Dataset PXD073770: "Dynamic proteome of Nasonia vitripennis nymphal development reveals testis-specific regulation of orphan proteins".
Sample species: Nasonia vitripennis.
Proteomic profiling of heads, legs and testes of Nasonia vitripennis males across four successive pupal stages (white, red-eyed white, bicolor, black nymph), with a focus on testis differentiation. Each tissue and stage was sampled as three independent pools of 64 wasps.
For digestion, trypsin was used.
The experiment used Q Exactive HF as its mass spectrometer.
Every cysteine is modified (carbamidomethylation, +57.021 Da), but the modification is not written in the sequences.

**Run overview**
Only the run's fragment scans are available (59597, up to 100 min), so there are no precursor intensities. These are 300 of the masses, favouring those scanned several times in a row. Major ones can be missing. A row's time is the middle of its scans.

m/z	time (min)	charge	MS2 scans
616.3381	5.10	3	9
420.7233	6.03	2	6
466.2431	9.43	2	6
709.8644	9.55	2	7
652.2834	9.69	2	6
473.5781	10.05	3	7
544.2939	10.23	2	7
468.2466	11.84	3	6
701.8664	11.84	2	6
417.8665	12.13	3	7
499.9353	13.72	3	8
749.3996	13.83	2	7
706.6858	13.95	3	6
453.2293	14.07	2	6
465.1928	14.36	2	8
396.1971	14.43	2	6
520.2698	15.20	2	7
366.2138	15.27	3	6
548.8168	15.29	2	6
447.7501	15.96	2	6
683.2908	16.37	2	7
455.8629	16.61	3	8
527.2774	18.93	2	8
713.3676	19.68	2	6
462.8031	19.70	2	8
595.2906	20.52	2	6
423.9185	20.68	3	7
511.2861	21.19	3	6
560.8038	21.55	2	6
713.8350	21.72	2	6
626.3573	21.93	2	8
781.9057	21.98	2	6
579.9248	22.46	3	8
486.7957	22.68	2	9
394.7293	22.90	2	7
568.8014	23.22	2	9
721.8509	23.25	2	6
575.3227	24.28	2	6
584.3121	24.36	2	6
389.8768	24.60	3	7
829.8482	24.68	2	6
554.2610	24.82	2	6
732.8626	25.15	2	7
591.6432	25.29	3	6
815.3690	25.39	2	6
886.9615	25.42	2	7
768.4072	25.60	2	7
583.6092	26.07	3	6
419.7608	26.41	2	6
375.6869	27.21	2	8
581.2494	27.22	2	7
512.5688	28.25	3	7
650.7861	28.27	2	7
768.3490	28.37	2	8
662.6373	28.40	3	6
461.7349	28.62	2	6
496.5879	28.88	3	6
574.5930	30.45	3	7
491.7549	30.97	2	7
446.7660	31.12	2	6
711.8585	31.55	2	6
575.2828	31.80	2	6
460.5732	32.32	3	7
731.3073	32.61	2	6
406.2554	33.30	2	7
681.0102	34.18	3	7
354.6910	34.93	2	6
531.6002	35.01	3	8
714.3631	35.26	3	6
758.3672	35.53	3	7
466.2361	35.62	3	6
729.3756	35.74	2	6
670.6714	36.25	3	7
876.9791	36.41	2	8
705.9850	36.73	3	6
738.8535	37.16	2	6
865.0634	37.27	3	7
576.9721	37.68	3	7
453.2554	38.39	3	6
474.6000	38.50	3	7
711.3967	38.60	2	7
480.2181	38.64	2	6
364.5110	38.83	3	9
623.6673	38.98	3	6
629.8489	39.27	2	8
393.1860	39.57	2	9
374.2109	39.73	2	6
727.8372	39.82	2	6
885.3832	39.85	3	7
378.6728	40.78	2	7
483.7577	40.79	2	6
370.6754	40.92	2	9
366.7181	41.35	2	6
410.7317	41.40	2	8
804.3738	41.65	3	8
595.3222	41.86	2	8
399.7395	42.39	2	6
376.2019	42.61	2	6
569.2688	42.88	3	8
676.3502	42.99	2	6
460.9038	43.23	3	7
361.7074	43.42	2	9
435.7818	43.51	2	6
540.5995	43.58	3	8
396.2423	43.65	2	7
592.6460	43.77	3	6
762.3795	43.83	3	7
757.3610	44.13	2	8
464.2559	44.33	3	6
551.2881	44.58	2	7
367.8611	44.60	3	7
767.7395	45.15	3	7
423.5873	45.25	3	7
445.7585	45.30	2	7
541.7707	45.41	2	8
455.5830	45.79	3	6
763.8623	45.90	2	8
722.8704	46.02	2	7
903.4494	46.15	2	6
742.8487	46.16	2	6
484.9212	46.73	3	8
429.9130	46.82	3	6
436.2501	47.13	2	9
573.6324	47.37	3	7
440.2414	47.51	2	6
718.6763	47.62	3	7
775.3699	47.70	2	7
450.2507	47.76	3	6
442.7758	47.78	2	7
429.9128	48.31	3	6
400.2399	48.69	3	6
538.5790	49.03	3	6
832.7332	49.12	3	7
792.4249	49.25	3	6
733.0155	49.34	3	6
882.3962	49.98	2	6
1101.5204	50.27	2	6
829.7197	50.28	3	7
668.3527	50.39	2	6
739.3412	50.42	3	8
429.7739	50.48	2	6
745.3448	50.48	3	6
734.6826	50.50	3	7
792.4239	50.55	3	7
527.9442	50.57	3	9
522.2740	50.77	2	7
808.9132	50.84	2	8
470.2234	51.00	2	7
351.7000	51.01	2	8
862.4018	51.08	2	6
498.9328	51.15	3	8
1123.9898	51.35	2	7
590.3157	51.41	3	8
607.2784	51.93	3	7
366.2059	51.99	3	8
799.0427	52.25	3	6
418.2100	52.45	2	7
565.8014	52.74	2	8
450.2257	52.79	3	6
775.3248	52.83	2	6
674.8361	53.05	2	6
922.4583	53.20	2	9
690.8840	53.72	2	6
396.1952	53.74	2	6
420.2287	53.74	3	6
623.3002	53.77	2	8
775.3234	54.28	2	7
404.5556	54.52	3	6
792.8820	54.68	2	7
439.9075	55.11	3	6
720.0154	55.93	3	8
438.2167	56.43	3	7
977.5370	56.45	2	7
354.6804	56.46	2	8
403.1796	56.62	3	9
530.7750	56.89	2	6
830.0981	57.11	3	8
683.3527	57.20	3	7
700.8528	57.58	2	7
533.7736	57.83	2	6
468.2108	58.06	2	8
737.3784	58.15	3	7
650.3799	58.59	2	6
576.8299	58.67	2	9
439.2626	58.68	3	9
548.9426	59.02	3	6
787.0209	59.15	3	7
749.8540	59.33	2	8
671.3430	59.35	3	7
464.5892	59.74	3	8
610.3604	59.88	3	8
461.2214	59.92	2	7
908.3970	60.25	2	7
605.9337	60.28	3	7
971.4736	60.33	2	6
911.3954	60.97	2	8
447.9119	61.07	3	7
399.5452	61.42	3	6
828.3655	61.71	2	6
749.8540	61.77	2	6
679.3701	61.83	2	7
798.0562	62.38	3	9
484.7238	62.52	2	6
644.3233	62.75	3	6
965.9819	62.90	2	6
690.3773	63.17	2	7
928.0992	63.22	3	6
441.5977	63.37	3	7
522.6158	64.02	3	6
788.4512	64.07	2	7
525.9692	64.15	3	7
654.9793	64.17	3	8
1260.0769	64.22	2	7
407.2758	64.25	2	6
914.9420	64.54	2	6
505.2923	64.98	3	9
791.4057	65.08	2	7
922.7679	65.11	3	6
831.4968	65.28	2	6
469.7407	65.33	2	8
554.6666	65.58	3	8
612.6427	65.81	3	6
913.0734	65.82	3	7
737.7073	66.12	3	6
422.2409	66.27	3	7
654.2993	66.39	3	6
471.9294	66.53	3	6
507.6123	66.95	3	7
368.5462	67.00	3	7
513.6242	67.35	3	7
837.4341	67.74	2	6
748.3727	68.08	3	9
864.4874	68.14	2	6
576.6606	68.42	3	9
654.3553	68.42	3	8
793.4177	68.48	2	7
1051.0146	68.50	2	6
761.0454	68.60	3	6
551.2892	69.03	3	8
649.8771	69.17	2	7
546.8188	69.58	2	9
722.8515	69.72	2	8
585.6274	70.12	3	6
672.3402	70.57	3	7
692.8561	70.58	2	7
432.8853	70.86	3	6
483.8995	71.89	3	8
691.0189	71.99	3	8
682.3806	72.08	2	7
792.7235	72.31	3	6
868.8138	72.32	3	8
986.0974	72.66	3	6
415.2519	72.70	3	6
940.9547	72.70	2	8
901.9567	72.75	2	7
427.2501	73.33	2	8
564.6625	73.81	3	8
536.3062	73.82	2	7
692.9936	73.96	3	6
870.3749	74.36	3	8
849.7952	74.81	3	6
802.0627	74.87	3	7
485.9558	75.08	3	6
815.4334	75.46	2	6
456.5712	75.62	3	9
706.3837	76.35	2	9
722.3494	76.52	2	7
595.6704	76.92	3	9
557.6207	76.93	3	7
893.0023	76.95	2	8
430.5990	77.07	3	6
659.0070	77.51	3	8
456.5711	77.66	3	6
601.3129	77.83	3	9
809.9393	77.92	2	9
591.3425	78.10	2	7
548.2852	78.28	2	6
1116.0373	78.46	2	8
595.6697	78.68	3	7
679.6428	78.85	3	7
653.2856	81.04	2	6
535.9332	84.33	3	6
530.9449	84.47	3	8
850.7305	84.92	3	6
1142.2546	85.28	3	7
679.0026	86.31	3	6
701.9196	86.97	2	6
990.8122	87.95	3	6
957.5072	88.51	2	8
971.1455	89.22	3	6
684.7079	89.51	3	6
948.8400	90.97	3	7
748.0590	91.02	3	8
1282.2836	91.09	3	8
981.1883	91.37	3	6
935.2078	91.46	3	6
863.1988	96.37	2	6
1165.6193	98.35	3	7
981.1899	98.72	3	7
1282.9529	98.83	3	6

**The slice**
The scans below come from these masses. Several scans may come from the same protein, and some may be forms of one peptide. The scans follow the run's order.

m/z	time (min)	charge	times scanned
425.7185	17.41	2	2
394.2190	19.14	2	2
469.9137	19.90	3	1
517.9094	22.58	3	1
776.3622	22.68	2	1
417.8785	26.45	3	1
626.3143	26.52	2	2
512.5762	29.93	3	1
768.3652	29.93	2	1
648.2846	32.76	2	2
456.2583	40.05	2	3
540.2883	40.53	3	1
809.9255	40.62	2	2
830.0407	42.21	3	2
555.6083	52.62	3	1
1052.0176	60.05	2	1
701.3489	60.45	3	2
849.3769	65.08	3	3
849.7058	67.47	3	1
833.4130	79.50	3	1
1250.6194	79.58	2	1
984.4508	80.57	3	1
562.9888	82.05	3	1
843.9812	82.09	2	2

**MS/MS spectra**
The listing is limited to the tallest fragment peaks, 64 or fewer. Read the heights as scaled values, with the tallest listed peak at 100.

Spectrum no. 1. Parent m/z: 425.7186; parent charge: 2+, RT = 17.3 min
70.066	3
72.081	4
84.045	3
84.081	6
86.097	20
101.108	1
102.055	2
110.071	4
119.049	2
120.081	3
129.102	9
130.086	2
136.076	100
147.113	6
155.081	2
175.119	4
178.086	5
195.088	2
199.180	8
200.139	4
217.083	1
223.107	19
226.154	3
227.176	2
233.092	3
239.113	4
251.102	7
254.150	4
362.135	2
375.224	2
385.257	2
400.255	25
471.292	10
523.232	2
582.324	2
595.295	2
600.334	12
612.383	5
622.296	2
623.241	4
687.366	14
Peak assignments: 136.076 imm Y; 400.255 y(4); 223.107 a(2); 687.366 y(7); 600.334 y(6); 471.292 y(5); 129.102 y(1)-H2O; 251.102 b(2); 84.081 imm K-NH3; 147.113 y(1); 72.081 imm V; 254.150 int PGV; 70.066 imm P; 84.045 imm E-H2O; 233.092 b(2)-H2O; 130.086 y(1)-NH3; 102.055 imm E; 582.324 y(6)-H2O; 155.081 int PG; 362.135 b(3)-H2O; 217.083 int SE; 101.108 imm K
Top hit: YSEAPGVK [99%]
Protein: Uncharacterized protein (100120779, A0A7M7G992)

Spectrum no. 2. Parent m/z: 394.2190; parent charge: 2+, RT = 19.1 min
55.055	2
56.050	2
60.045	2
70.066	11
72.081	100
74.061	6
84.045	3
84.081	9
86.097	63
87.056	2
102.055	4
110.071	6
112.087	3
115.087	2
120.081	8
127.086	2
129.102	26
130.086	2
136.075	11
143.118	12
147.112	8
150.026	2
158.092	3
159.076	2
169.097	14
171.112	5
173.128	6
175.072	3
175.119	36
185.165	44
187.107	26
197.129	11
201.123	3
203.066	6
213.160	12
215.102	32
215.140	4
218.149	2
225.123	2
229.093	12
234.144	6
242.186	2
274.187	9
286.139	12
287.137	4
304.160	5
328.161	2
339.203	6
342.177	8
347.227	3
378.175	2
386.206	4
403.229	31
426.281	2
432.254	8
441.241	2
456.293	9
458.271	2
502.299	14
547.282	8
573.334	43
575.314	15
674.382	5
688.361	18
Peak assignments: 72.081 imm V; 573.334 y(5); 175.119 y(1); 215.102 b(2); 403.229 y(3); 187.107 a(2); 688.361 y(6); 502.299 y(4); 286.139 b(3); 143.118 int AV-CO; 304.160 y(2); 171.112 int AV; 102.055 imm E; 287.137 y(2)-NH3; 386.206 y(3)-NH3; 84.045 imm E-H2O; 158.092 y(1)-NH3; 112.087 imm R-NH3
Top hit: VDAVVER [99%]
Protein: Uncharacterized protein (100120779, A0A7M7G992)

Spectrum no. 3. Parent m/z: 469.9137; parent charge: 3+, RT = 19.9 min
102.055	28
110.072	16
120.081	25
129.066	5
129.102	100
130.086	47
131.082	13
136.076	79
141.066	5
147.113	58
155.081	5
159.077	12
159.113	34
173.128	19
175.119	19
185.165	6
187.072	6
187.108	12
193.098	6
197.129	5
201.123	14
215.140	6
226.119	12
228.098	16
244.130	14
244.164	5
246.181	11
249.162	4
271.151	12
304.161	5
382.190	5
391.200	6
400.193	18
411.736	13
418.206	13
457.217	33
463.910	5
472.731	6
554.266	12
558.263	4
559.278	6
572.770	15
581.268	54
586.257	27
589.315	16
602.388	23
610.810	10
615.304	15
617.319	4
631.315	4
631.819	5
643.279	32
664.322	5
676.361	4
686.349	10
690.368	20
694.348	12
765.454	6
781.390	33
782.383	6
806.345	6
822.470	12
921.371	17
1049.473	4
Peak assignments: 129.102 y(1)-H2O; 136.076 imm Y; 147.113 y(1); 130.086 y(1)-NH3; 457.217 b(4); 643.279 b(6); 102.055 imm E; 586.257 b(5); 602.388 y(5); 400.193 b(3); 921.371 b(8); 572.770 b(10)-H2O²⁺; 244.130 int DK; 411.736 y(7)²⁺; 159.077 int EG-CO; 271.151 b(2); 822.470 y(7); 246.181 y(2); 765.454 y(6); 806.345 b(7); 187.072 int EG; 463.910 prec-H2O³⁺; 631.819 b(11)²⁺ 13C; 1049.473 b(9); 558.263 a(5); 631.315 b(11)²⁺
Top hit: RNEGEGYDKLVK [99%]
Protein: Uncharacterized protein (100120779, A0A7M7G992)

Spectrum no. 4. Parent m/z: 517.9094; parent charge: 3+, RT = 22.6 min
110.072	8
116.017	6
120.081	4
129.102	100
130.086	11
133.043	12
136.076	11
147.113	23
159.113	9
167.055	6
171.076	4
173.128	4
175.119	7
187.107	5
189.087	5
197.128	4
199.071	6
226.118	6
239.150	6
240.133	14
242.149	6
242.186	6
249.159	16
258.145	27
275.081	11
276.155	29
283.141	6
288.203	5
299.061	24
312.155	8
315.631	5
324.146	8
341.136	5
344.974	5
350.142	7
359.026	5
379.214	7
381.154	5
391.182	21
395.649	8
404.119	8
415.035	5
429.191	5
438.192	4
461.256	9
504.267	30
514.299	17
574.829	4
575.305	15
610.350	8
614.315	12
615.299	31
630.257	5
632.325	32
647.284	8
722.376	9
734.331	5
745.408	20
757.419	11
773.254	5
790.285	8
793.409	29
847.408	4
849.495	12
Peak assignments: 129.102 y(1)-H2O; 632.325 y(5); 615.299 y(5)-NH3; 504.267 y(4); 276.155 y(2); 258.145 y(2)-H2O; 147.113 y(1); 391.182 y(3); 745.408 y(6); 240.133 b(2)-NH3; 614.315 y(5)-H2O; 133.043 imm C(cam); 130.086 y(1)-NH3; 790.285 b(6)-NH3; 395.649 b(6)-NH3²⁺; 647.284 b(5); 324.146 b(5)²⁺; 239.150 b(2)-H2O; 315.631 b(5)-NH3²⁺; 630.257 b(5)-NH3; 120.081 b(2)-H2O²⁺
Top hit: QKEM[Oxidation]NCLQLDEK [99%]
Protein: Uncharacterized protein (100120779, A0A7M7G992)

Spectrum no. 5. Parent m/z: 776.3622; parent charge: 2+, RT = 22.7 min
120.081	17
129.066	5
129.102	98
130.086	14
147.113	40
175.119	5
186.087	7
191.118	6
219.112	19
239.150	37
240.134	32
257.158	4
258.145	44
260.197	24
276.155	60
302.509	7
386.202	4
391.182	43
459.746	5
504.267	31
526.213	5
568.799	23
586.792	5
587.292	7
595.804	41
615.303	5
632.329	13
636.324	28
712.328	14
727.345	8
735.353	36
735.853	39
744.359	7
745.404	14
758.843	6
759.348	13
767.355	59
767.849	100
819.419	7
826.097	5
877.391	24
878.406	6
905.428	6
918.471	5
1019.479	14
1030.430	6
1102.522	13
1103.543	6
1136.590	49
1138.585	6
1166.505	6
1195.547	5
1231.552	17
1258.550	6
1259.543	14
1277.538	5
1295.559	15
Same neutral mass as scan 4, in a different charge state and at about the same time. The peaks in common include scan 4's y(1), y(2), y(3), y(4), y(5) and y(6).
Peak assignments: 767.849 prec-NH3²⁺; 129.102 y(1)-H2O; 276.155 y(2); 767.355 prec-H2O²⁺; 258.145 y(2)-H2O; 391.182 y(3); 147.113 y(1); 239.150 b(2)-H2O; 240.134 b(2)-NH3; 504.267 y(4); 1231.552 y(10)-CH4SO; 1295.559 y(10); 712.328 y(11)²⁺; 745.404 y(6); 130.086 y(1)-NH3; 1019.479 y(8); 1259.543 b(10)-NH3; 632.329 y(5); 1102.522 y(9)-CH4SO; 744.359 prec-CH4SO²⁺; 1258.550 b(10)-H2O; 905.428 y(7); 1030.430 b(8)-H2O; 1166.505 y(9); 615.303 y(5)-NH3; 1277.538 y(10)-H2O; 386.202 b(3); 257.158 b(2)
Top hit: QKEM[Oxidation]NCLQLDEK [99%]
Protein: Uncharacterized protein (100120779, A0A7M7G992)

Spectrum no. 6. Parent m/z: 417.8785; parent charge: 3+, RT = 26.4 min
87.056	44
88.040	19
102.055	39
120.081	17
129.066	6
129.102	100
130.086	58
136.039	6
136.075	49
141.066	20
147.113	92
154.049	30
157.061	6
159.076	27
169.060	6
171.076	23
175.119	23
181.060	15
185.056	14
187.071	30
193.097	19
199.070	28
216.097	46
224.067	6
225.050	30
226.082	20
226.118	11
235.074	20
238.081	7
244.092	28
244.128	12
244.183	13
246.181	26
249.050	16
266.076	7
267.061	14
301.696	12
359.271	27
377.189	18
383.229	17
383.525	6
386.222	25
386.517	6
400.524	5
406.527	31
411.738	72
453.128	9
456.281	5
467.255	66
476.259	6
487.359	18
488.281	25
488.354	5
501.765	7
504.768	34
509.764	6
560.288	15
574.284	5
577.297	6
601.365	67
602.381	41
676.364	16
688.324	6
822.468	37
Relative to scan 3, the neutral mass is about 156.11 Da lighter. Recurring here: that scan's y(1), y(2), y(5), y(7) and y(7)²⁺. Moved by the same mass: scan 3's b(3) to 244.092 (b(2) here).
Peak assignments: 129.102 y(1)-H2O; 147.113 y(1); 411.738 y(7)²⁺; 467.255 y(8)-H2O²⁺; 130.086 y(1)-NH3; 136.075 imm Y; 216.097 a(2); 87.056 a(1); 602.381 y(5); 102.055 imm E; 822.468 y(7); 504.768 y(9)²⁺; 187.071 int EG; 244.092 b(2); 159.076 int EG-CO; 246.181 y(2); 226.082 b(2)-H2O; 88.040 imm D; 487.359 y(4); 383.229 y(6)²⁺; 560.288 y(10)-H2O²⁺; 244.183 y(4)²⁺; 301.696 y(5)²⁺; 244.128 int DK; 169.060 int EG-H2O; 476.259 y(8)²⁺; 456.281 int DKLV
Top hit: NEGEGYDKLVK [99%]
Protein: Uncharacterized protein (100120779, A0A7M7G992)

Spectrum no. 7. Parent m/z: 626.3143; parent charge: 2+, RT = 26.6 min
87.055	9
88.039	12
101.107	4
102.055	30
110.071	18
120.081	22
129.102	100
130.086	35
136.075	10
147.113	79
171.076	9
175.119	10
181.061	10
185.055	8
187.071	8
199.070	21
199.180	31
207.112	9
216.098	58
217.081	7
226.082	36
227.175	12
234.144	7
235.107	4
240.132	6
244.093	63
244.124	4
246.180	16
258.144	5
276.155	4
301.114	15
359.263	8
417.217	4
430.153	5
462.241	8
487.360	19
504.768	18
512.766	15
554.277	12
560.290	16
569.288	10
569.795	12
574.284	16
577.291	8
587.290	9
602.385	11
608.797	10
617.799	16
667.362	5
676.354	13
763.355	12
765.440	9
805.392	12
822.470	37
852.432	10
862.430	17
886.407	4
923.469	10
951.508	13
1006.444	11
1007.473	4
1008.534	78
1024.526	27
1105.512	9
Same neutral mass as scan 6, at another charge and at about the same time. The peaks in common include that scan's b(2), y(1), y(2), y(4), y(5), y(7) and y(9)²⁺.
Peak assignments: 129.102 y(1)-H2O; 147.113 y(1); 1008.534 y(9); 244.093 b(2); 216.098 a(2); 822.470 y(7); 226.082 b(2)-H2O; 130.086 y(1)-NH3; 102.055 imm E; 487.360 y(4); 504.768 y(9)²⁺; 246.180 y(2); 617.799 prec-NH3²⁺; 560.290 y(10)-H2O²⁺; 301.114 b(3); 951.508 y(8); 569.795 y(10)²⁺ 13C; 88.039 imm D; 602.385 y(5); 1006.444 b(9); 569.288 y(10)²⁺; 136.075 imm Y; 1105.512 b(10); 87.055 a(1); 765.440 y(6); 359.263 y(3); 187.071 int EG; 430.153 b(4); 101.107 imm K
Top hit: NEGEGYDKLVK [99%]
Protein: Uncharacterized protein (100120779, A0A7M7G992)

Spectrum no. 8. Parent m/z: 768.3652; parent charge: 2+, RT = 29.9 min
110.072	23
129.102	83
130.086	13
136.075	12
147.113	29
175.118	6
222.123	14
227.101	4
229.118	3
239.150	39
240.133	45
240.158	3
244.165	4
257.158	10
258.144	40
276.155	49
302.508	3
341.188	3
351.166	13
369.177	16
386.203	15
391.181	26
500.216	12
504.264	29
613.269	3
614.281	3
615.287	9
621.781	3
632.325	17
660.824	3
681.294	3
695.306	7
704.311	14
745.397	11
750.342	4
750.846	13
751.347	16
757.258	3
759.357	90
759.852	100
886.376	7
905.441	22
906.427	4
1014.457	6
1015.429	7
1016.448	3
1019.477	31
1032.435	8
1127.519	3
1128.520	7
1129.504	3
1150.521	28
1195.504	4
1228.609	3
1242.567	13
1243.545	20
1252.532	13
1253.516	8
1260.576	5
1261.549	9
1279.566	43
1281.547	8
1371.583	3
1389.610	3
Compared with scan 4, the neutral mass is about 15.99 Da lighter. Shared peaks include scan 4's y(1), y(2), y(3), y(4) and y(5).
Peak assignments: 759.852 prec-NH3²⁺; 759.357 prec-H2O²⁺; 129.102 y(1)-H2O; 276.155 y(2); 240.133 b(2)-NH3; 1279.566 y(10); 258.144 y(2)-H2O; 239.150 b(2)-H2O; 1019.477 y(8); 504.264 y(4); 147.113 y(1); 1150.521 y(9); 391.181 y(3); 905.441 y(7); 1243.545 b(10)-NH3; 632.325 y(5); 369.177 b(3)-NH3; 386.203 b(3); 1242.567 b(10)-H2O; 130.086 y(1)-NH3; 500.216 b(4)-NH3; 257.158 b(2); 1261.549 y(10)-H2O; 1015.429 b(8)-NH3; 1128.520 b(9)-NH3; 695.306 b(11)²⁺; 1014.457 b(8)-H2O; 1260.576 b(10); 621.781 b(10)-H2O²⁺; 613.269 b(5)-H2O; 1389.610 b(11); 1127.519 b(9)-H2O; 229.118 int LD
Top hit: QKEMNCLQLDEK [99%]
Protein: Uncharacterized protein (100120779, A0A7M7G992)

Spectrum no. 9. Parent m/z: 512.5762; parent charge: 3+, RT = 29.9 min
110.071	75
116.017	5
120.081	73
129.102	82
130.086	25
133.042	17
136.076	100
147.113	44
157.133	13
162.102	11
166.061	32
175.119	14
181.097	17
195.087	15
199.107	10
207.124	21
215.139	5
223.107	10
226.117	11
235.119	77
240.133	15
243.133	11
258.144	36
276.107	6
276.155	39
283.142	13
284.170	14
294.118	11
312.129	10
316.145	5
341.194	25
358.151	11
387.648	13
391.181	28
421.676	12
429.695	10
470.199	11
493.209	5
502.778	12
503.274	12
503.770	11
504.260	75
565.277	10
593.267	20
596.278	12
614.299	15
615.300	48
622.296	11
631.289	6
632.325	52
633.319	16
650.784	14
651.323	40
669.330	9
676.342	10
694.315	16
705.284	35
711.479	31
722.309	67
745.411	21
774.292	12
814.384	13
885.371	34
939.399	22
Same neutral mass as scan 8, in a different charge state and at about the same time. Shared peaks include that scan's y(1), y(2), y(3), y(4) and y(5).
Peak assignments: 129.102 y(1)-H2O; 504.260 y(4); 120.081 b(2)-H2O²⁺; 632.325 y(5); 615.300 y(5)-NH3; 147.113 y(1); 276.155 y(2); 258.144 y(2)-H2O; 391.181 y(3); 130.086 y(1)-NH3; 745.411 y(6); 133.042 imm C(cam); 240.133 b(2)-NH3; 387.648 b(6)-NH3²⁺; 774.292 b(6)-NH3; 631.289 b(5); 316.145 b(5)²⁺
Top hit: QKEMNCLQLDEK [99%]
Protein: Uncharacterized protein (100120779, A0A7M7G992)

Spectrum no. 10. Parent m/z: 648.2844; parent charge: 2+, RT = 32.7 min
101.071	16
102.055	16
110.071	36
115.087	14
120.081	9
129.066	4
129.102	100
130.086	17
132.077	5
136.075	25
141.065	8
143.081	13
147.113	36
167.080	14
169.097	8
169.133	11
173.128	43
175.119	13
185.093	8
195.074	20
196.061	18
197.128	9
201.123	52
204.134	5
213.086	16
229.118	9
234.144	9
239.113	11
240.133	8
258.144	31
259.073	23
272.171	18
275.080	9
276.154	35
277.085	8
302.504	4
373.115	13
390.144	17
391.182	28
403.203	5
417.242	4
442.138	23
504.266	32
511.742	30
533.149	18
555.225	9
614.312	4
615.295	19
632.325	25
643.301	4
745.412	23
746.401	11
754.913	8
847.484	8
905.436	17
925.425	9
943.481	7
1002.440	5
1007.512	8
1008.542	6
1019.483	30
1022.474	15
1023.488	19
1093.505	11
Against scan 4, the neutral mass is about 256.15 Da lighter. Shared peaks include scan 4's y(1), y(2), y(3), y(4), y(5) and y(6).
Peak assignments: 129.102 y(1)-H2O; 147.113 y(1); 276.154 y(2); 504.266 y(4); 258.144 y(2)-H2O; 1019.483 y(8); 391.182 y(3); 632.325 y(5); 745.412 y(6); 259.073 b(2)-H2O; 615.295 y(5)-NH3; 533.149 b(4)-H2O; 905.436 y(7); 130.086 y(1)-NH3; 102.055 a(1); 213.086 b(2)-CH4SO; 101.071 imm Q; 373.115 b(3)-H2O; 277.085 b(2); 614.312 y(5)-H2O
Top hit: EM[Oxidation]NCLQLDEK [99%]
Protein: Uncharacterized protein (100120779, A0A7M7G992)

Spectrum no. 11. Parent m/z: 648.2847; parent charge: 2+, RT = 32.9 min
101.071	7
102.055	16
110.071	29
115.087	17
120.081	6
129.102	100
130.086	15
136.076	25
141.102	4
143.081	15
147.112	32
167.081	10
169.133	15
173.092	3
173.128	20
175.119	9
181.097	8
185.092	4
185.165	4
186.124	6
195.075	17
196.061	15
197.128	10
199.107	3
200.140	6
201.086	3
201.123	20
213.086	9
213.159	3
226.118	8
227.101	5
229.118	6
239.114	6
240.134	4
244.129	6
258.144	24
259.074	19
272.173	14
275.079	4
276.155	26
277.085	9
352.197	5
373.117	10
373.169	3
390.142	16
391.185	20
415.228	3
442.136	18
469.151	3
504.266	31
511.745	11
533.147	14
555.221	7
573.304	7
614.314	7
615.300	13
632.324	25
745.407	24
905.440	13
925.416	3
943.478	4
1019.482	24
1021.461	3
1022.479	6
The same precursor as scan 10 and at about the same time. Recurring here: scan 10's y(1), y(2), y(3), y(4), y(5), y(6), y(7) and y(8).
Peak assignments: 129.102 y(1)-H2O; 147.112 y(1); 504.266 y(4); 276.155 y(2); 632.324 y(5); 1019.482 y(8); 258.144 y(2)-H2O; 745.407 y(6); 391.185 y(3); 259.074 b(2)-H2O; 102.055 a(1); 130.086 y(1)-NH3; 533.147 b(4)-H2O; 615.300 y(5)-NH3; 905.440 y(7); 373.117 b(3)-H2O; 277.085 b(2); 213.086 b(2)-CH4SO; 101.071 imm Q; 614.314 y(5)-H2O; 373.169 y(3)-H2O
Top hit: EM[Oxidation]NCLQLDEK [99%]
Protein: Uncharacterized protein (100120779, A0A7M7G992)

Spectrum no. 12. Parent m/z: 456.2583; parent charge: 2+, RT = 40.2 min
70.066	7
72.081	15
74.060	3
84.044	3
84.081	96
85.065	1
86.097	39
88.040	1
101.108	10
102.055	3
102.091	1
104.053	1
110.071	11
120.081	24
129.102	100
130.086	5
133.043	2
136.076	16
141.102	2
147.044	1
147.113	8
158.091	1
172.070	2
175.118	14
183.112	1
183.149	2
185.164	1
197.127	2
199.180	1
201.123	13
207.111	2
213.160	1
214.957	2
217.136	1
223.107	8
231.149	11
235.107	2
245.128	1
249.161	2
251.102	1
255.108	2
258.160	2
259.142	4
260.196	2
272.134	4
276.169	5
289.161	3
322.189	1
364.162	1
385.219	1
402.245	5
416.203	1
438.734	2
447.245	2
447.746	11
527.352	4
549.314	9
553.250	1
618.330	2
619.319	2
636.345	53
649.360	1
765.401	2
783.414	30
Peak assignments: 84.081 imm K-NH3; 636.345 y(5); 86.097 imm L/I; 783.414 y(6); 120.081 imm F; 175.118 y(1); 447.746 prec-NH3²⁺; 101.108 a(1); 549.314 y(4); 402.245 y(3); 276.169 b(2); 259.142 b(2)-NH3; 272.134 y(2)-NH3; 289.161 y(2); 618.330 y(5)-H2O; 765.401 y(6)-H2O; 619.319 y(5)-NH3; 258.160 b(2)-H2O; 385.219 y(3)-NH3; 158.091 y(1)-NH3
Top hit: KFSFLNR [99%]
Protein: Uncharacterized protein (100120779, A0A7M7G992)

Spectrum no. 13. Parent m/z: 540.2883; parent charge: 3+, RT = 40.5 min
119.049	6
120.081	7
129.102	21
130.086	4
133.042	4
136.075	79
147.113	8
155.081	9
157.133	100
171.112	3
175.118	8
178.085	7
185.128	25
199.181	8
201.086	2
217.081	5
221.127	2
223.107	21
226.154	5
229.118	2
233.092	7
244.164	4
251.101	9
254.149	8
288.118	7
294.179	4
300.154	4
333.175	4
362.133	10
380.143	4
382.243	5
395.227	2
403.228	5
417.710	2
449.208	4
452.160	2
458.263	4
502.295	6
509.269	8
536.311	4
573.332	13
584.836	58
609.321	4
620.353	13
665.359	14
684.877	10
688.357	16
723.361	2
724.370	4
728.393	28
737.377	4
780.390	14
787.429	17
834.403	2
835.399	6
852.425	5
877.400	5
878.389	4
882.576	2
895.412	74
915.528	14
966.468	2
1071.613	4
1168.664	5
Relative to scan 1, this peptide measures about 768.42 Da heavier. Shared peaks include that scan's b(2). Moved by the same mass: scan 1's y(1) to 915.528 (y(8) here), y(4) to 1168.664 (y(11) here).
Peak assignments: 136.075 imm Y; 584.836 y(11)²⁺; 728.393 y(14)²⁺; 223.107 a(2); 787.429 y(7); 688.357 y(6); 915.528 y(8); 620.353 y(12)²⁺; 573.332 y(5); 684.877 y(13)²⁺; 362.133 b(3)-H2O; 251.101 b(2); 155.081 int PG; 175.118 y(1); 254.149 int PGV; 233.092 b(2)-H2O; 288.118 int SEA; 502.295 y(4); 217.081 int SE; 1168.664 y(11); 382.243 int PGVK; 403.228 y(3); 536.311 y(10)²⁺; 380.143 b(3); 458.263 y(8)²⁺; 1071.613 y(10); 171.112 int AV; 229.118 int VE; 201.086 int EA
Top hit: YSEAPGVKVDAVVER [99%]
Protein: Uncharacterized protein (100120779, A0A7M7G992)
Probably co-isolated: AIDDGVNTFK (2+), giving 147.113 y(1); 185.128 b(2); 294.179 y(2); 300.154 b(3); 395.227 y(3); 509.269 y(4); 665.359 y(6); 780.390 y(7); 895.412 y(8)

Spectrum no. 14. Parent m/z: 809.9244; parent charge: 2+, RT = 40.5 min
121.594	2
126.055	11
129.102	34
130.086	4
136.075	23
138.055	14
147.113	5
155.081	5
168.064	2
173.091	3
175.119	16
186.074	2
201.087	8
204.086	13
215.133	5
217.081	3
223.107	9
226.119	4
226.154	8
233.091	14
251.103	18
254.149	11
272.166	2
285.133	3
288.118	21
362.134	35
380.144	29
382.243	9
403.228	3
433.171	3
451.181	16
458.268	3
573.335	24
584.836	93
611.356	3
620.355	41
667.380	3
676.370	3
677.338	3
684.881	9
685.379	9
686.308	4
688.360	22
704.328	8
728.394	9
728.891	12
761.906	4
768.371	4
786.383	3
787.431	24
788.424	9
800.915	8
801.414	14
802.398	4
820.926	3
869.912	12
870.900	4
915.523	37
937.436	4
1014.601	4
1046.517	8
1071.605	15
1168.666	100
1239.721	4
The same neutral mass as scan 13, at another charge and at about the same time. The peaks in common include scan 13's y(8), y(8)²⁺, y(10), y(11), y(11)²⁺, y(12)²⁺, y(13)²⁺ and y(14)²⁺.
Peak assignments: 1168.666 y(11); 584.836 y(11)²⁺; 620.355 y(12)²⁺; 915.523 y(8); 362.134 b(3)-H2O; 380.144 b(3); 787.431 y(7); 573.335 y(5); 136.075 imm Y; 688.360 y(6); 288.118 int SEA; 251.103 b(2); 175.119 y(1); 451.181 b(4); 1071.605 y(10); 233.091 b(2)-H2O; 801.414 prec-NH3²⁺; 728.891 y(14)²⁺ 13C; 254.149 int PGV; 382.243 int PGVK; 685.379 y(13)²⁺ 13C; 223.107 a(2); 684.881 y(13)²⁺; 728.394 y(14)²⁺; 800.915 prec-H2O²⁺; 704.328 b(7); 201.087 int EA; 1046.517 b(10); 155.081 int PG; 1239.721 y(12); 226.119 int APG; 1014.601 y(9); 686.308 b(7)-H2O; 611.356 y(12)-H2O²⁺; 217.081 int SE; 676.370 y(13)-NH3²⁺; 433.171 b(4)-H2O; 173.091 int EA-CO; 403.228 y(3); 458.268 y(8)²⁺
Top hit: YSEAPGVKVDAVVER [99%]
Protein: Uncharacterized protein (100120779, A0A7M7G992)

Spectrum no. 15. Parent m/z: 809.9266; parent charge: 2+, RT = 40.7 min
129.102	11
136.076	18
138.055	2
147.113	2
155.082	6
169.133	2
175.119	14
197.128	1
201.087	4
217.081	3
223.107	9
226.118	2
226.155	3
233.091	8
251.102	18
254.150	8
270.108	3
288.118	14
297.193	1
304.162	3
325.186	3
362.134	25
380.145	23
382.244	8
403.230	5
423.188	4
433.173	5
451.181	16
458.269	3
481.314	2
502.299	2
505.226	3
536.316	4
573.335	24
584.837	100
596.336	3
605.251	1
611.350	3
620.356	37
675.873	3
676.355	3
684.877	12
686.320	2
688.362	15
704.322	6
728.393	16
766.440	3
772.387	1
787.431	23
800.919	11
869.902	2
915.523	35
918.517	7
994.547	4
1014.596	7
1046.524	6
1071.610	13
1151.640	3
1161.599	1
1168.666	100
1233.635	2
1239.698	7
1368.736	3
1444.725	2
Same precursor as scan 14 and at about the same time. The peaks in common include scan 14's y(9), y(10), y(11), y(11)²⁺, y(12), y(12)²⁺, y(13)²⁺ and y(14)²⁺.
Peak assignments: 584.837 y(11)²⁺; 1168.666 y(11); 620.356 y(12)²⁺; 915.523 y(8); 362.134 b(3)-H2O; 573.335 y(5); 380.145 b(3); 787.431 y(7); 251.102 b(2); 136.076 imm Y; 728.393 y(14)²⁺; 451.181 b(4); 688.362 y(6); 288.118 int SEA; 175.119 y(1); 1071.610 y(10); 684.877 y(13)²⁺; 800.919 prec-H2O²⁺; 223.107 a(2); 254.150 int PGV; 382.244 int PGVK; 233.091 b(2)-H2O; 1239.698 y(12); 1014.596 y(9); 155.082 int PG; 1046.524 b(10); 704.322 b(7); 403.230 y(3); 433.173 b(4)-H2O; 423.188 a(4); 201.087 int EA; 536.316 y(10)²⁺; 217.081 int SE; 458.269 y(8)²⁺; 676.355 y(13)-NH3²⁺; 325.186 int APGV; 1368.736 y(13); 611.350 y(12)-H2O²⁺; 1151.640 y(11)-NH3; 675.873 y(13)-H2O²⁺; 304.162 y(2); 596.336 int PGVKVD; 270.108 int SEA-H2O; 686.320 b(7)-H2O; 226.118 int APG; 502.299 y(4); 481.314 int PGVKV; 1444.725 b(14); 605.251 b(6)
Top hit: YSEAPGVKVDAVVER [99%]
Protein: Uncharacterized protein (100120779, A0A7M7G992)

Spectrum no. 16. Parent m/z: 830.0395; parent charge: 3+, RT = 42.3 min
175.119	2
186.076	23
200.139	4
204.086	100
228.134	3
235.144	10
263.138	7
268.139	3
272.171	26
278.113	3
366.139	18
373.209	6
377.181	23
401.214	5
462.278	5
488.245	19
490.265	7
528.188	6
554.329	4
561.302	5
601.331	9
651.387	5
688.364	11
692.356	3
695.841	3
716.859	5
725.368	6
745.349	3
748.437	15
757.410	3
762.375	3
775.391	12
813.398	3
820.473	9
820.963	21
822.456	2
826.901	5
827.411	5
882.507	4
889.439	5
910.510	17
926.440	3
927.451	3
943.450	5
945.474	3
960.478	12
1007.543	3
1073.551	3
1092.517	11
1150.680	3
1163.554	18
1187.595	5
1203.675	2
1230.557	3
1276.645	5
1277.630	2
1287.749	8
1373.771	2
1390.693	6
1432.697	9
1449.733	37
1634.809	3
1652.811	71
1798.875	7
Peak assignments: 204.086 ox HexNAc; 1652.811 Y1; 1449.733 Y0; 272.171 y(2); 186.076 ox HexNAc-H2O; 377.181 b(3); 488.245 y(4); 366.139 ox HexHexNAc; 775.391 y(7); 960.478 y(9); 688.364 y(6); 235.144 a(2); 601.331 y(5); 1798.875 Y1+Fuc; 263.138 b(2); 490.265 b(4); 725.368 Y0²⁺; 528.188 ox Hex2HexNAc; 401.214 y(3); 1187.595 y(11); 561.302 b(5); 889.439 y(8); 943.450 y(9)-NH3; 826.901 Y1²⁺; 200.139 int NI-CO; 278.113 int YN; 1073.551 y(10); 228.134 int NI; 745.349 b(7)-NH3; 762.375 b(7); 945.474 b(9)-NH3; 175.119 y(1)
Top hit: VYNIAN[Glycan:HexNAc2Hex3Fuc1]SSISEPR [90%]
Protein: Uncharacterized protein (100120779, A0A7M7G992)

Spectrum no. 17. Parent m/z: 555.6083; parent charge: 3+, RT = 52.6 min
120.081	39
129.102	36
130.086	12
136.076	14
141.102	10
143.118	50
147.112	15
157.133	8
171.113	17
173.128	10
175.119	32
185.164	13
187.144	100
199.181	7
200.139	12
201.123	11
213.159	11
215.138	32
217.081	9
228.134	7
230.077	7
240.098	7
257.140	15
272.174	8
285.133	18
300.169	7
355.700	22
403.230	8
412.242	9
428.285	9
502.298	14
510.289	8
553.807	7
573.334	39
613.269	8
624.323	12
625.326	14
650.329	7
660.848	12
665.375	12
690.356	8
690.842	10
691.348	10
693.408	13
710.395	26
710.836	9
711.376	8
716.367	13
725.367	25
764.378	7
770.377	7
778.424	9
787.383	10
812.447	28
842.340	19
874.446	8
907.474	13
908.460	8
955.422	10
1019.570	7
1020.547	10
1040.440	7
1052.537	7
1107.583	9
Peak assignments: 120.081 imm F; 573.334 y(5); 175.119 y(1); 710.395 y(6); 355.700 y(6)²⁺; 842.340 b(8); 285.133 b(2); 257.140 a(2); 502.298 y(4); 624.323 y(12)-H2O²⁺; 691.348 y(13)²⁺ 13C; 690.842 y(13)²⁺; 955.422 b(9); 412.242 y(7)²⁺; 613.269 b(6); 403.230 y(3); 1052.537 y(9); 230.077 int DGG; 764.378 y(14)²⁺
Top hit: HFDGGVNDLHAVLDR [99%]
Protein: Uncharacterized protein (100120779, A0A7M7G992)

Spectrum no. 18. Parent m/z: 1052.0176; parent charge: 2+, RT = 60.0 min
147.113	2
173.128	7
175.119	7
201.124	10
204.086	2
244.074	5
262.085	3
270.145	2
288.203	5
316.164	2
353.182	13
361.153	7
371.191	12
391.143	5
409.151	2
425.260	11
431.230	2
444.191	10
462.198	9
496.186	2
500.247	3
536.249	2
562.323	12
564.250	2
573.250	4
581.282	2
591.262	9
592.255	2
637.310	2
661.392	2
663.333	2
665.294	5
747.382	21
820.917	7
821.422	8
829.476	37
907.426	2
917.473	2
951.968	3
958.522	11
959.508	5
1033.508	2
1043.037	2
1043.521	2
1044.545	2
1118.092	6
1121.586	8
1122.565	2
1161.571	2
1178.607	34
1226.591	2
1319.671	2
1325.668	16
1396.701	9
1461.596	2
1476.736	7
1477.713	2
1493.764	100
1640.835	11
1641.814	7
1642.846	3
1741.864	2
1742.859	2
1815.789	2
Peak assignments: 1493.764 y(13); 829.476 y(7); 1178.607 y(10); 747.382 y(13)²⁺; 1325.668 y(11); 562.323 y(4); 958.522 y(8); 1640.835 y(14); 425.260 y(3); 444.191 b(4)-H2O; 201.124 b(2); 591.262 b(5)-H2O; 1396.701 y(12); 462.198 b(4); 821.422 y(14)²⁺ 13C; 1121.586 y(9); 361.153 b(3); 820.917 y(14)²⁺; 1476.736 y(13)-NH3; 175.119 y(1); 173.128 a(2); 244.074 int CT-H2O; 665.294 int PAFGYE; 288.203 y(2); 391.143 int CTF-H2O; 262.085 int CT; 1742.859 y(15) 13C; 661.392 y(5); 316.164 int FPA; 663.333 y(11)²⁺; 1741.864 y(15); 409.151 int CTF; 1161.571 y(10)-NH3; 536.249 int PAFGY
Top hit: SLCTFPAFGYEPAVHHIR selected as M+1 [99%]
Protein: Uncharacterized protein (100120779, A0A7M7G992)

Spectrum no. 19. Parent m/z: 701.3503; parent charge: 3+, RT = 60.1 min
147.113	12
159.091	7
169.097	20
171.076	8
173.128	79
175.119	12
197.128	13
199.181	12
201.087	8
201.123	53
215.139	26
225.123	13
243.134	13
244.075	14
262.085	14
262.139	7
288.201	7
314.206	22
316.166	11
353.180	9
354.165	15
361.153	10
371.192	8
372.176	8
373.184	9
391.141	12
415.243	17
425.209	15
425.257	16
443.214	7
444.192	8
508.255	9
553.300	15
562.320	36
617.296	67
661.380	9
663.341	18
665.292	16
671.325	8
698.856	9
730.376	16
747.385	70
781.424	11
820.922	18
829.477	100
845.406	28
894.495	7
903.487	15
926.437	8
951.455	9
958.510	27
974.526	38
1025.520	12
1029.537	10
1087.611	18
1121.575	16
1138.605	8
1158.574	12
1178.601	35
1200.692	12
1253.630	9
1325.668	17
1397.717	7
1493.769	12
Peak assignments: 829.477 y(7); 173.128 a(2); 747.385 y(13)²⁺; 201.123 b(2); 562.320 y(4); 1178.601 y(10); 958.510 y(8); 169.097 int PA; 663.341 y(11)²⁺; 820.922 y(14)²⁺; 415.243 y(7)²⁺; 1325.668 y(11); 425.257 y(3); 665.292 int PAFGYE; 1121.575 y(9); 262.085 int CT; 244.075 int CT-H2O; 175.119 y(1); 1493.769 y(13); 316.166 int FPA; 361.153 b(3); 698.856 y(12)²⁺; 661.380 y(5); 951.455 y(16)²⁺; 373.184 int PAFG; 444.192 b(4)-H2O; 288.201 y(2)
Top hit: SLCTFPAFGYEPAVHHIR [99%]
Protein: Uncharacterized protein (100120779, A0A7M7G992)
Probably co-isolated: EIEALDLPPM[Oxidation]EK (2+), giving 147.113 y(1); 243.134 b(2); 372.176 b(3); 443.214 b(4); 617.296 y(5); 671.325 b(6); 730.376 y(6); 845.406 y(7); 1158.574 y(10)

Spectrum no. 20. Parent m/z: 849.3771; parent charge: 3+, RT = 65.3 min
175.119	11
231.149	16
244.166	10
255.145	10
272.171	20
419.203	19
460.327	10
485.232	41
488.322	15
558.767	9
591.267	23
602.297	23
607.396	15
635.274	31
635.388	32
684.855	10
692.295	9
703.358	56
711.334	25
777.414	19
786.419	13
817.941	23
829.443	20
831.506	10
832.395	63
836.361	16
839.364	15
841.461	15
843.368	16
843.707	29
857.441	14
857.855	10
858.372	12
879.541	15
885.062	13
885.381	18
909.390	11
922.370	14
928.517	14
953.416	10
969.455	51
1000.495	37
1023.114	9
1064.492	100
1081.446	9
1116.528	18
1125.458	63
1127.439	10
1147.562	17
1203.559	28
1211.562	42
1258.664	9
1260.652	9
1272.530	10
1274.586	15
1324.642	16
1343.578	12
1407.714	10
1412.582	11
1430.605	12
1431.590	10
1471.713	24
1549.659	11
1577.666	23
Peak assignments: 832.395 y(7); 1125.458 b(10); 703.358 y(6); 969.455 y(8); 485.232 y(8)²⁺; 635.274 b(5); 843.707 prec-NH3³⁺; 1203.559 y(10); 711.334 y(12)²⁺; 1577.666 b(14); 602.297 y(5); 272.171 y(2); 419.203 b(3); 1116.528 y(9); 843.368 prec-H2O³⁺; 839.364 b(7); 1274.586 y(11); 922.370 b(16)²⁺; 1343.578 b(12); 1430.605 b(13); 1549.659 a(14); 175.119 y(1); 1412.582 b(13)-H2O; 857.855 b(15)²⁺; 953.416 b(8); 255.145 y(2)-NH3; 1272.530 b(11); 558.767 y(9)²⁺; 692.295 b(6); 1081.446 b(19)²⁺
Top hit: RFDTDGFNGDFASFHETGCIPR [99%]
Protein: Uncharacterized protein (100120779, A0A7M7G992)
Probably co-isolated: KVFLFPLM[Oxidation]TEDQSK (2+), giving 488.322 b(4); 635.388 b(5); 1064.492 y(9); 1211.562 y(10); 1324.642 y(11); 1471.713 y(12)

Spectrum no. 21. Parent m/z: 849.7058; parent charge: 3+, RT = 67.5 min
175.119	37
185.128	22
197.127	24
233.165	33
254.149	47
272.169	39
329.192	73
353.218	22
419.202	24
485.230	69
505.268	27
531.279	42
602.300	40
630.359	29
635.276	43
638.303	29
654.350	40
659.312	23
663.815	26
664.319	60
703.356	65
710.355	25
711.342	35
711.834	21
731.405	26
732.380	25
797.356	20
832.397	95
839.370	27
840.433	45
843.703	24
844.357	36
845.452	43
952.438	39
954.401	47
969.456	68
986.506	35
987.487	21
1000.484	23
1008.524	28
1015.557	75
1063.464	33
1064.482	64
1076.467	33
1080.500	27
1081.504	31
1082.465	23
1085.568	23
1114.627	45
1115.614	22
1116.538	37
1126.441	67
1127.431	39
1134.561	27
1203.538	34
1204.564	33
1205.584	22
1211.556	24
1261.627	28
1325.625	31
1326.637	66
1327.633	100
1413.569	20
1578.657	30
Against scan 20, this peptide measures about 0.99 Da heavier. Recurring here: scan 20's y(5), y(6), y(7), y(8), y(8)²⁺, y(9), y(10) and y(12)²⁺. Shifted by that mass: that scan's b(8) to 954.401, b(10) to 1126.441, b(14) to 1578.657.
Peak assignments: 832.397 y(7); 485.230 y(8)²⁺; 969.456 y(8); 1126.441 b(10); 703.356 y(6); 954.401 b(8); 635.276 b(5); 602.300 y(5); 952.438 y(8)-NH3; 272.169 y(2); 175.119 y(1); 1116.538 y(9); 711.342 y(12)²⁺; 1203.538 y(10); 1578.657 b(14); 839.370 b(7); 419.202 b(3); 843.703 prec-H2O³⁺; 797.356 y(14)²⁺; 1413.569 b(13)-H2O
Top hit: RFDTDGFN[Deamidated]GDFASFHETGCIPR [99%]
Protein: Uncharacterized protein (100120779, A0A7M7G992)

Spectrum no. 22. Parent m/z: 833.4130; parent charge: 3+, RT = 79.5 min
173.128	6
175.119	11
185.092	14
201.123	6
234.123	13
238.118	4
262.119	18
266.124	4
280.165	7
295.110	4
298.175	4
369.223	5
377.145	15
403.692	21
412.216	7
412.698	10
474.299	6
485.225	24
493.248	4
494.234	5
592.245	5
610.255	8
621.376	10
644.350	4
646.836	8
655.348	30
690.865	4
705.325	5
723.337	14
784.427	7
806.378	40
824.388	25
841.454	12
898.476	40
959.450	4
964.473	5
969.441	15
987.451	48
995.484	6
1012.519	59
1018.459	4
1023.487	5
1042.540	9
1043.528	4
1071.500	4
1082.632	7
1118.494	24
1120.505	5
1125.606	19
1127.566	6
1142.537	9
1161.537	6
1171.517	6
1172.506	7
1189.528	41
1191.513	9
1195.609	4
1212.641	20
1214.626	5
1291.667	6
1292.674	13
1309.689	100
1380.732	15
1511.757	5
Peak assignments: 1309.689 y(12); 1012.519 y(9); 987.451 b(8); 1189.528 b(10); 898.476 y(8); 806.378 b(7)-H2O; 655.348 y(12)²⁺; 824.388 b(7); 485.225 b(8)-H2O²⁺; 1118.494 b(9); 403.692 b(7)-H2O²⁺; 1212.641 y(11); 1125.606 y(10); 969.441 b(8)-H2O; 1380.732 y(13); 723.337 b(6); 185.092 int PS; 1292.674 y(12)-NH3; 841.454 y(7); 175.119 y(1); 412.698 b(7)²⁺; 621.376 y(5); 646.836 y(12)-NH3²⁺; 610.255 b(5); 280.165 int PSI-H2O; 412.216 int PSIN; 1172.506 b(10)-NH3; 784.427 y(6); 474.299 y(4); 1291.667 y(12)-H2O; 1171.517 b(10)-H2O; 201.123 int SI; 1161.537 a(10); 995.484 y(9)-NH3; 173.128 int SI-CO; 494.234 b(8)²⁺; 1511.757 y(14); 705.325 b(6)-H2O; 592.245 b(5)-H2O; 298.175 int PSI; 959.450 a(8); 690.865 y(13)²⁺; 295.110 int YM; 1195.609 y(11)-NH3; 266.124 b(2)
Top hit: HQDQTLTYMAPSINGGYFSIVR [99%]
Protein: Uncharacterized protein (100120779, A0A7M7G992)

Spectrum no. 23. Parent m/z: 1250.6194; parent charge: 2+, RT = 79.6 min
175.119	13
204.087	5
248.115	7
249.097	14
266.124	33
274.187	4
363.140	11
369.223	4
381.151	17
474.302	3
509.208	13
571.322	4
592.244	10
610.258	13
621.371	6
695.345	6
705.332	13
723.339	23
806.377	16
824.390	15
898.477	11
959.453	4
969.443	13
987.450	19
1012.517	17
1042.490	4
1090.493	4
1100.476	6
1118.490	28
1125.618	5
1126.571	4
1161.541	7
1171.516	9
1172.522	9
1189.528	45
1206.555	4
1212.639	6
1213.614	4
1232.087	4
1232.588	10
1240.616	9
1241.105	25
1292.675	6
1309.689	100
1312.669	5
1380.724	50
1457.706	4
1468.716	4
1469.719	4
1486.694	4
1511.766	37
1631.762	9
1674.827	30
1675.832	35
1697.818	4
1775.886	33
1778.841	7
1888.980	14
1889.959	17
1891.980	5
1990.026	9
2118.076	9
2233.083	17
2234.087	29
Peak assignments: 1309.689 y(12); 1380.724 y(13); 1189.528 b(10); 1511.766 y(14); 1675.832 y(15) 13C; 1775.886 y(16); 266.124 b(2); 1674.827 y(15); 2234.087 y(20) 13C; 1118.490 b(9); 1241.105 prec-NH3²⁺; 723.339 b(6); 987.450 b(8); 381.151 b(3); 1012.517 y(9); 2233.083 y(20); 806.377 b(7)-H2O; 824.390 b(7); 249.097 b(2)-NH3; 969.443 b(8)-H2O; 175.119 y(1); 509.208 b(4); 705.332 b(6)-H2O; 610.258 b(5); 898.477 y(8); 363.140 b(3)-H2O; 592.244 b(5)-H2O; 1172.522 b(10)-H2O 13C; 2118.076 y(19); 1171.516 b(10)-H2O; 248.115 b(2)-H2O; 1161.541 a(10); 695.345 a(6); 621.371 y(5); 1212.639 y(11); 1100.476 b(9)-H2O; 959.453 a(8); 1090.493 a(9); 1486.694 b(13); 274.187 y(2); 474.302 y(4)
Top hit: HQDQTLTYMAPSINGGYFSIVR selected as M+2 [99%]
Protein: Uncharacterized protein (100120779, A0A7M7G992)

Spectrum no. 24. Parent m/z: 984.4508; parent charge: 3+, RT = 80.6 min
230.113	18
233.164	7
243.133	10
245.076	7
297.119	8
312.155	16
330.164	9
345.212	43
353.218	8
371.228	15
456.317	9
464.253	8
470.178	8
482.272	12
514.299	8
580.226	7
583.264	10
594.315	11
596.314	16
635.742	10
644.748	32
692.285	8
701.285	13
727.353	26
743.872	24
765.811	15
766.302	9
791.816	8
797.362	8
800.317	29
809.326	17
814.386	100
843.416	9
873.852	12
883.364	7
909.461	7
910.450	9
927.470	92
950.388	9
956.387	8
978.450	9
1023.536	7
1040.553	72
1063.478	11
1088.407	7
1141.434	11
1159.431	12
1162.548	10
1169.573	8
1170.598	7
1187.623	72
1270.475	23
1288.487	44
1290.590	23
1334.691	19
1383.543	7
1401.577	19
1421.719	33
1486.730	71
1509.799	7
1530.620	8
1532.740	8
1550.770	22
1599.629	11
Peak assignments: 814.386 y(7); 927.470 y(8); 1040.553 y(9); 1187.623 y(10); 1288.487 b(13); 345.212 y(3); 1421.719 y(12); 644.748 b(13)²⁺; 800.317 b(16)-H2O²⁺; 727.353 y(6); 1270.475 b(13)-H2O; 1550.770 y(13); 1334.691 y(11); 1401.577 b(14); 230.113 a(3); 809.326 b(16)²⁺; 596.314 y(5); 312.155 int IES-H2O; 765.811 b(15)²⁺; 701.285 b(14)²⁺; 873.852 b(17)-H2O²⁺; 482.272 y(4); 594.315 y(10)²⁺; 1599.629 b(16)-H2O; 1141.434 b(12)-H2O; 635.742 b(13)-H2O²⁺; 243.133 int EI; 330.164 int IES; 910.450 y(8)-NH3; 978.450 prec-H2O³⁺; 1530.620 b(15); 1532.740 y(13)-H2O; 956.387 b(18)²⁺; 297.119 b(4)-H2O; 692.285 b(14)-H2O²⁺; 797.362 y(7)-NH3; 470.178 int SMNH; 245.076 int DE; 580.226 b(12)²⁺; 1170.598 y(10)-NH3; 909.461 y(8)-H2O
Top hit: EAGGANDKGDEDEIESFFLLSMNHPTK [99%]
Protein: Uncharacterized protein (100120779, A0A7M7G992)

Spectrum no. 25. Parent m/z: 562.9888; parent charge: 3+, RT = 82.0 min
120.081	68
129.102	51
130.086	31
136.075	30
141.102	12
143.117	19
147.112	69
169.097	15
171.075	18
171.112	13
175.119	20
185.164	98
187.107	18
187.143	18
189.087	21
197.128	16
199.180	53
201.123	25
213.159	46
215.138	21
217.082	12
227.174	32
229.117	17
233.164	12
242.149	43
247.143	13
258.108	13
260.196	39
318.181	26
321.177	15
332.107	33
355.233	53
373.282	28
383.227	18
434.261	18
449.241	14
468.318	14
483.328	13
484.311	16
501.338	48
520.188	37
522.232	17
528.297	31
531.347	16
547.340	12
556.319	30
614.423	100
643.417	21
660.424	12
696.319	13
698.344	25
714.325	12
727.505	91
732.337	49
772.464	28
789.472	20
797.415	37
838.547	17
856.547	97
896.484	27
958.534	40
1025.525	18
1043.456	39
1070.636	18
Peak assignments: 614.423 y(5); 185.164 a(2); 856.547 y(7); 727.505 y(6); 147.112 y(1); 199.180 int IL-CO; 355.233 int ILQ; 129.102 y(1)-H2O; 732.337 b(7); 501.338 y(4); 213.159 b(2); 242.149 int LQ; 260.196 y(2); 332.107 int SED; 227.174 int IL; 130.086 y(1)-NH3; 373.282 y(3); 201.123 int VE-CO; 189.087 int ST; 187.107 int VS; 1070.636 y(9); 187.143 y(3)²⁺; 383.227 b(4)-H2O; 171.075 int ST-H2O; 229.117 int VE; 484.311 y(4)-NH3; 169.097 int VS-H2O; 468.318 int ILQI; 483.328 y(4)-H2O; 217.082 int SE; 714.325 b(7)-H2O
Top hit: LVSTSEDVEILQIIK [99%]
Protein: Uncharacterized protein (100120779, A0A7M7G992)

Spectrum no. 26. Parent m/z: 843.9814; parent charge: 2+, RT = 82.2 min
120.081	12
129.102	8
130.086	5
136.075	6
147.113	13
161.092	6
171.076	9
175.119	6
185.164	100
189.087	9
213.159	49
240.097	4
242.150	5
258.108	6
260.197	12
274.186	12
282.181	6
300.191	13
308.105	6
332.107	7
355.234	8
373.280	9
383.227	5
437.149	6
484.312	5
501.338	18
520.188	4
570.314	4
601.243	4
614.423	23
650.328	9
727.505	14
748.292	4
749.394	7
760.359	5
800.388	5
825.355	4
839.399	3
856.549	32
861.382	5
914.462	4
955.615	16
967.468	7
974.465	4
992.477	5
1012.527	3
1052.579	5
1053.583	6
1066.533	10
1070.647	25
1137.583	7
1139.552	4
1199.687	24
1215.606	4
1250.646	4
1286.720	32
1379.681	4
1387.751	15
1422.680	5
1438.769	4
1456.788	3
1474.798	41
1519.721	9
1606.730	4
The same neutral mass as scan 25, at another charge and at about the same time. Recurring here: that scan's y(1), y(2), y(3), y(4), y(5), y(6), y(7) and y(9).
Peak assignments: 185.164 a(2); 213.159 b(2); 1474.798 y(13); 856.549 y(7); 1286.720 y(11); 1070.647 y(9); 1199.687 y(10); 614.423 y(5); 501.338 y(4); 955.615 y(8); 727.505 y(6); 300.191 b(3); 147.113 y(1); 260.197 y(2); 189.087 int ST; 171.076 int ST-H2O; 373.280 y(3); 129.102 y(1)-H2O; 355.234 int ILQ; 332.107 int SED; 161.092 int ST-CO; 282.181 b(3)-H2O; 130.086 y(1)-NH3; 383.227 b(4)-H2O; 484.312 y(4)-NH3; 242.150 int LQ; 1456.788 y(13)-H2O
Top hit: LVSTSEDVEILQIIK [99%]
Protein: Uncharacterized protein (100120779, A0A7M7G992)

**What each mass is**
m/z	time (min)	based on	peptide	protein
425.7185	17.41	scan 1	YSEAPGVK	Uncharacterized protein (A0A7M7G992)
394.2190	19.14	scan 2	VDAVVER	Uncharacterized protein (A0A7M7G992)
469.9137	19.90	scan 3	RNEGEGYDKLVK	Uncharacterized protein (A0A7M7G992)
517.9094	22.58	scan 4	QKEM[Oxidation]NCLQLDEK	Uncharacterized protein (A0A7M7G992)
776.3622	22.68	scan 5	QKEM[Oxidation]NCLQLDEK	Uncharacterized protein (A0A7M7G992)
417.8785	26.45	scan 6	NEGEGYDKLVK	Uncharacterized protein (A0A7M7G992)
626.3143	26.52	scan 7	NEGEGYDKLVK	Uncharacterized protein (A0A7M7G992)
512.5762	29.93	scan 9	QKEMNCLQLDEK	Uncharacterized protein (A0A7M7G992)
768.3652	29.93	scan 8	QKEMNCLQLDEK	Uncharacterized protein (A0A7M7G992)
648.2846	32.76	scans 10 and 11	EM[Oxidation]NCLQLDEK	Uncharacterized protein (A0A7M7G992)
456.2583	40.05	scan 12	KFSFLNR	Uncharacterized protein (A0A7M7G992)
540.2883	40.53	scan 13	YSEAPGVKVDAVVER	Uncharacterized protein (A0A7M7G992)
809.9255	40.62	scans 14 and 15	YSEAPGVKVDAVVER	Uncharacterized protein (A0A7M7G992)
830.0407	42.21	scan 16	VYNIAN[Glycan:HexNAc2Hex3Fuc1]SSISEPR	Uncharacterized protein (A0A7M7G992)
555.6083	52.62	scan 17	HFDGGVNDLHAVLDR	Uncharacterized protein (A0A7M7G992)
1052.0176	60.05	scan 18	SLCTFPAFGYEPAVHHIR selected as M+1	Uncharacterized protein (A0A7M7G992)
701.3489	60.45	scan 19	SLCTFPAFGYEPAVHHIR	Uncharacterized protein (A0A7M7G992)
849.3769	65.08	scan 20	RFDTDGFNGDFASFHETGCIPR	Uncharacterized protein (A0A7M7G992)
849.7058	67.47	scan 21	RFDTDGFN[Deamidated]GDFASFHETGCIPR	Uncharacterized protein (A0A7M7G992)
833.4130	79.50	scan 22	HQDQTLTYMAPSINGGYFSIVR	Uncharacterized protein (A0A7M7G992)
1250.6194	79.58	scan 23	HQDQTLTYMAPSINGGYFSIVR selected as M+2	Uncharacterized protein (A0A7M7G992)
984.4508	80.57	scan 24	EAGGANDKGDEDEIESFFLLSMNHPTK	Uncharacterized protein (A0A7M7G992)
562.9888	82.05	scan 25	LVSTSEDVEILQIIK	Uncharacterized protein (A0A7M7G992)
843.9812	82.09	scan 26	LVSTSEDVEILQIIK	Uncharacterized protein (A0A7M7G992)

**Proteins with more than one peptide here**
- Scans 1, 2, 3, 4, 5, 6, 7, 8, 9, 10, 11, 12, 13, 14, 15, 16, 17, 18, 19, 20, 21, 22, 23, 24, 25 and 26: 15 peptides of Uncharacterized protein (100120779, A0A7M7G992). These scans cover residues 21-35, 49-75, 80-94, 103-135, 204-245, 295-306, 356-377 and 401-412 of its 416 residues.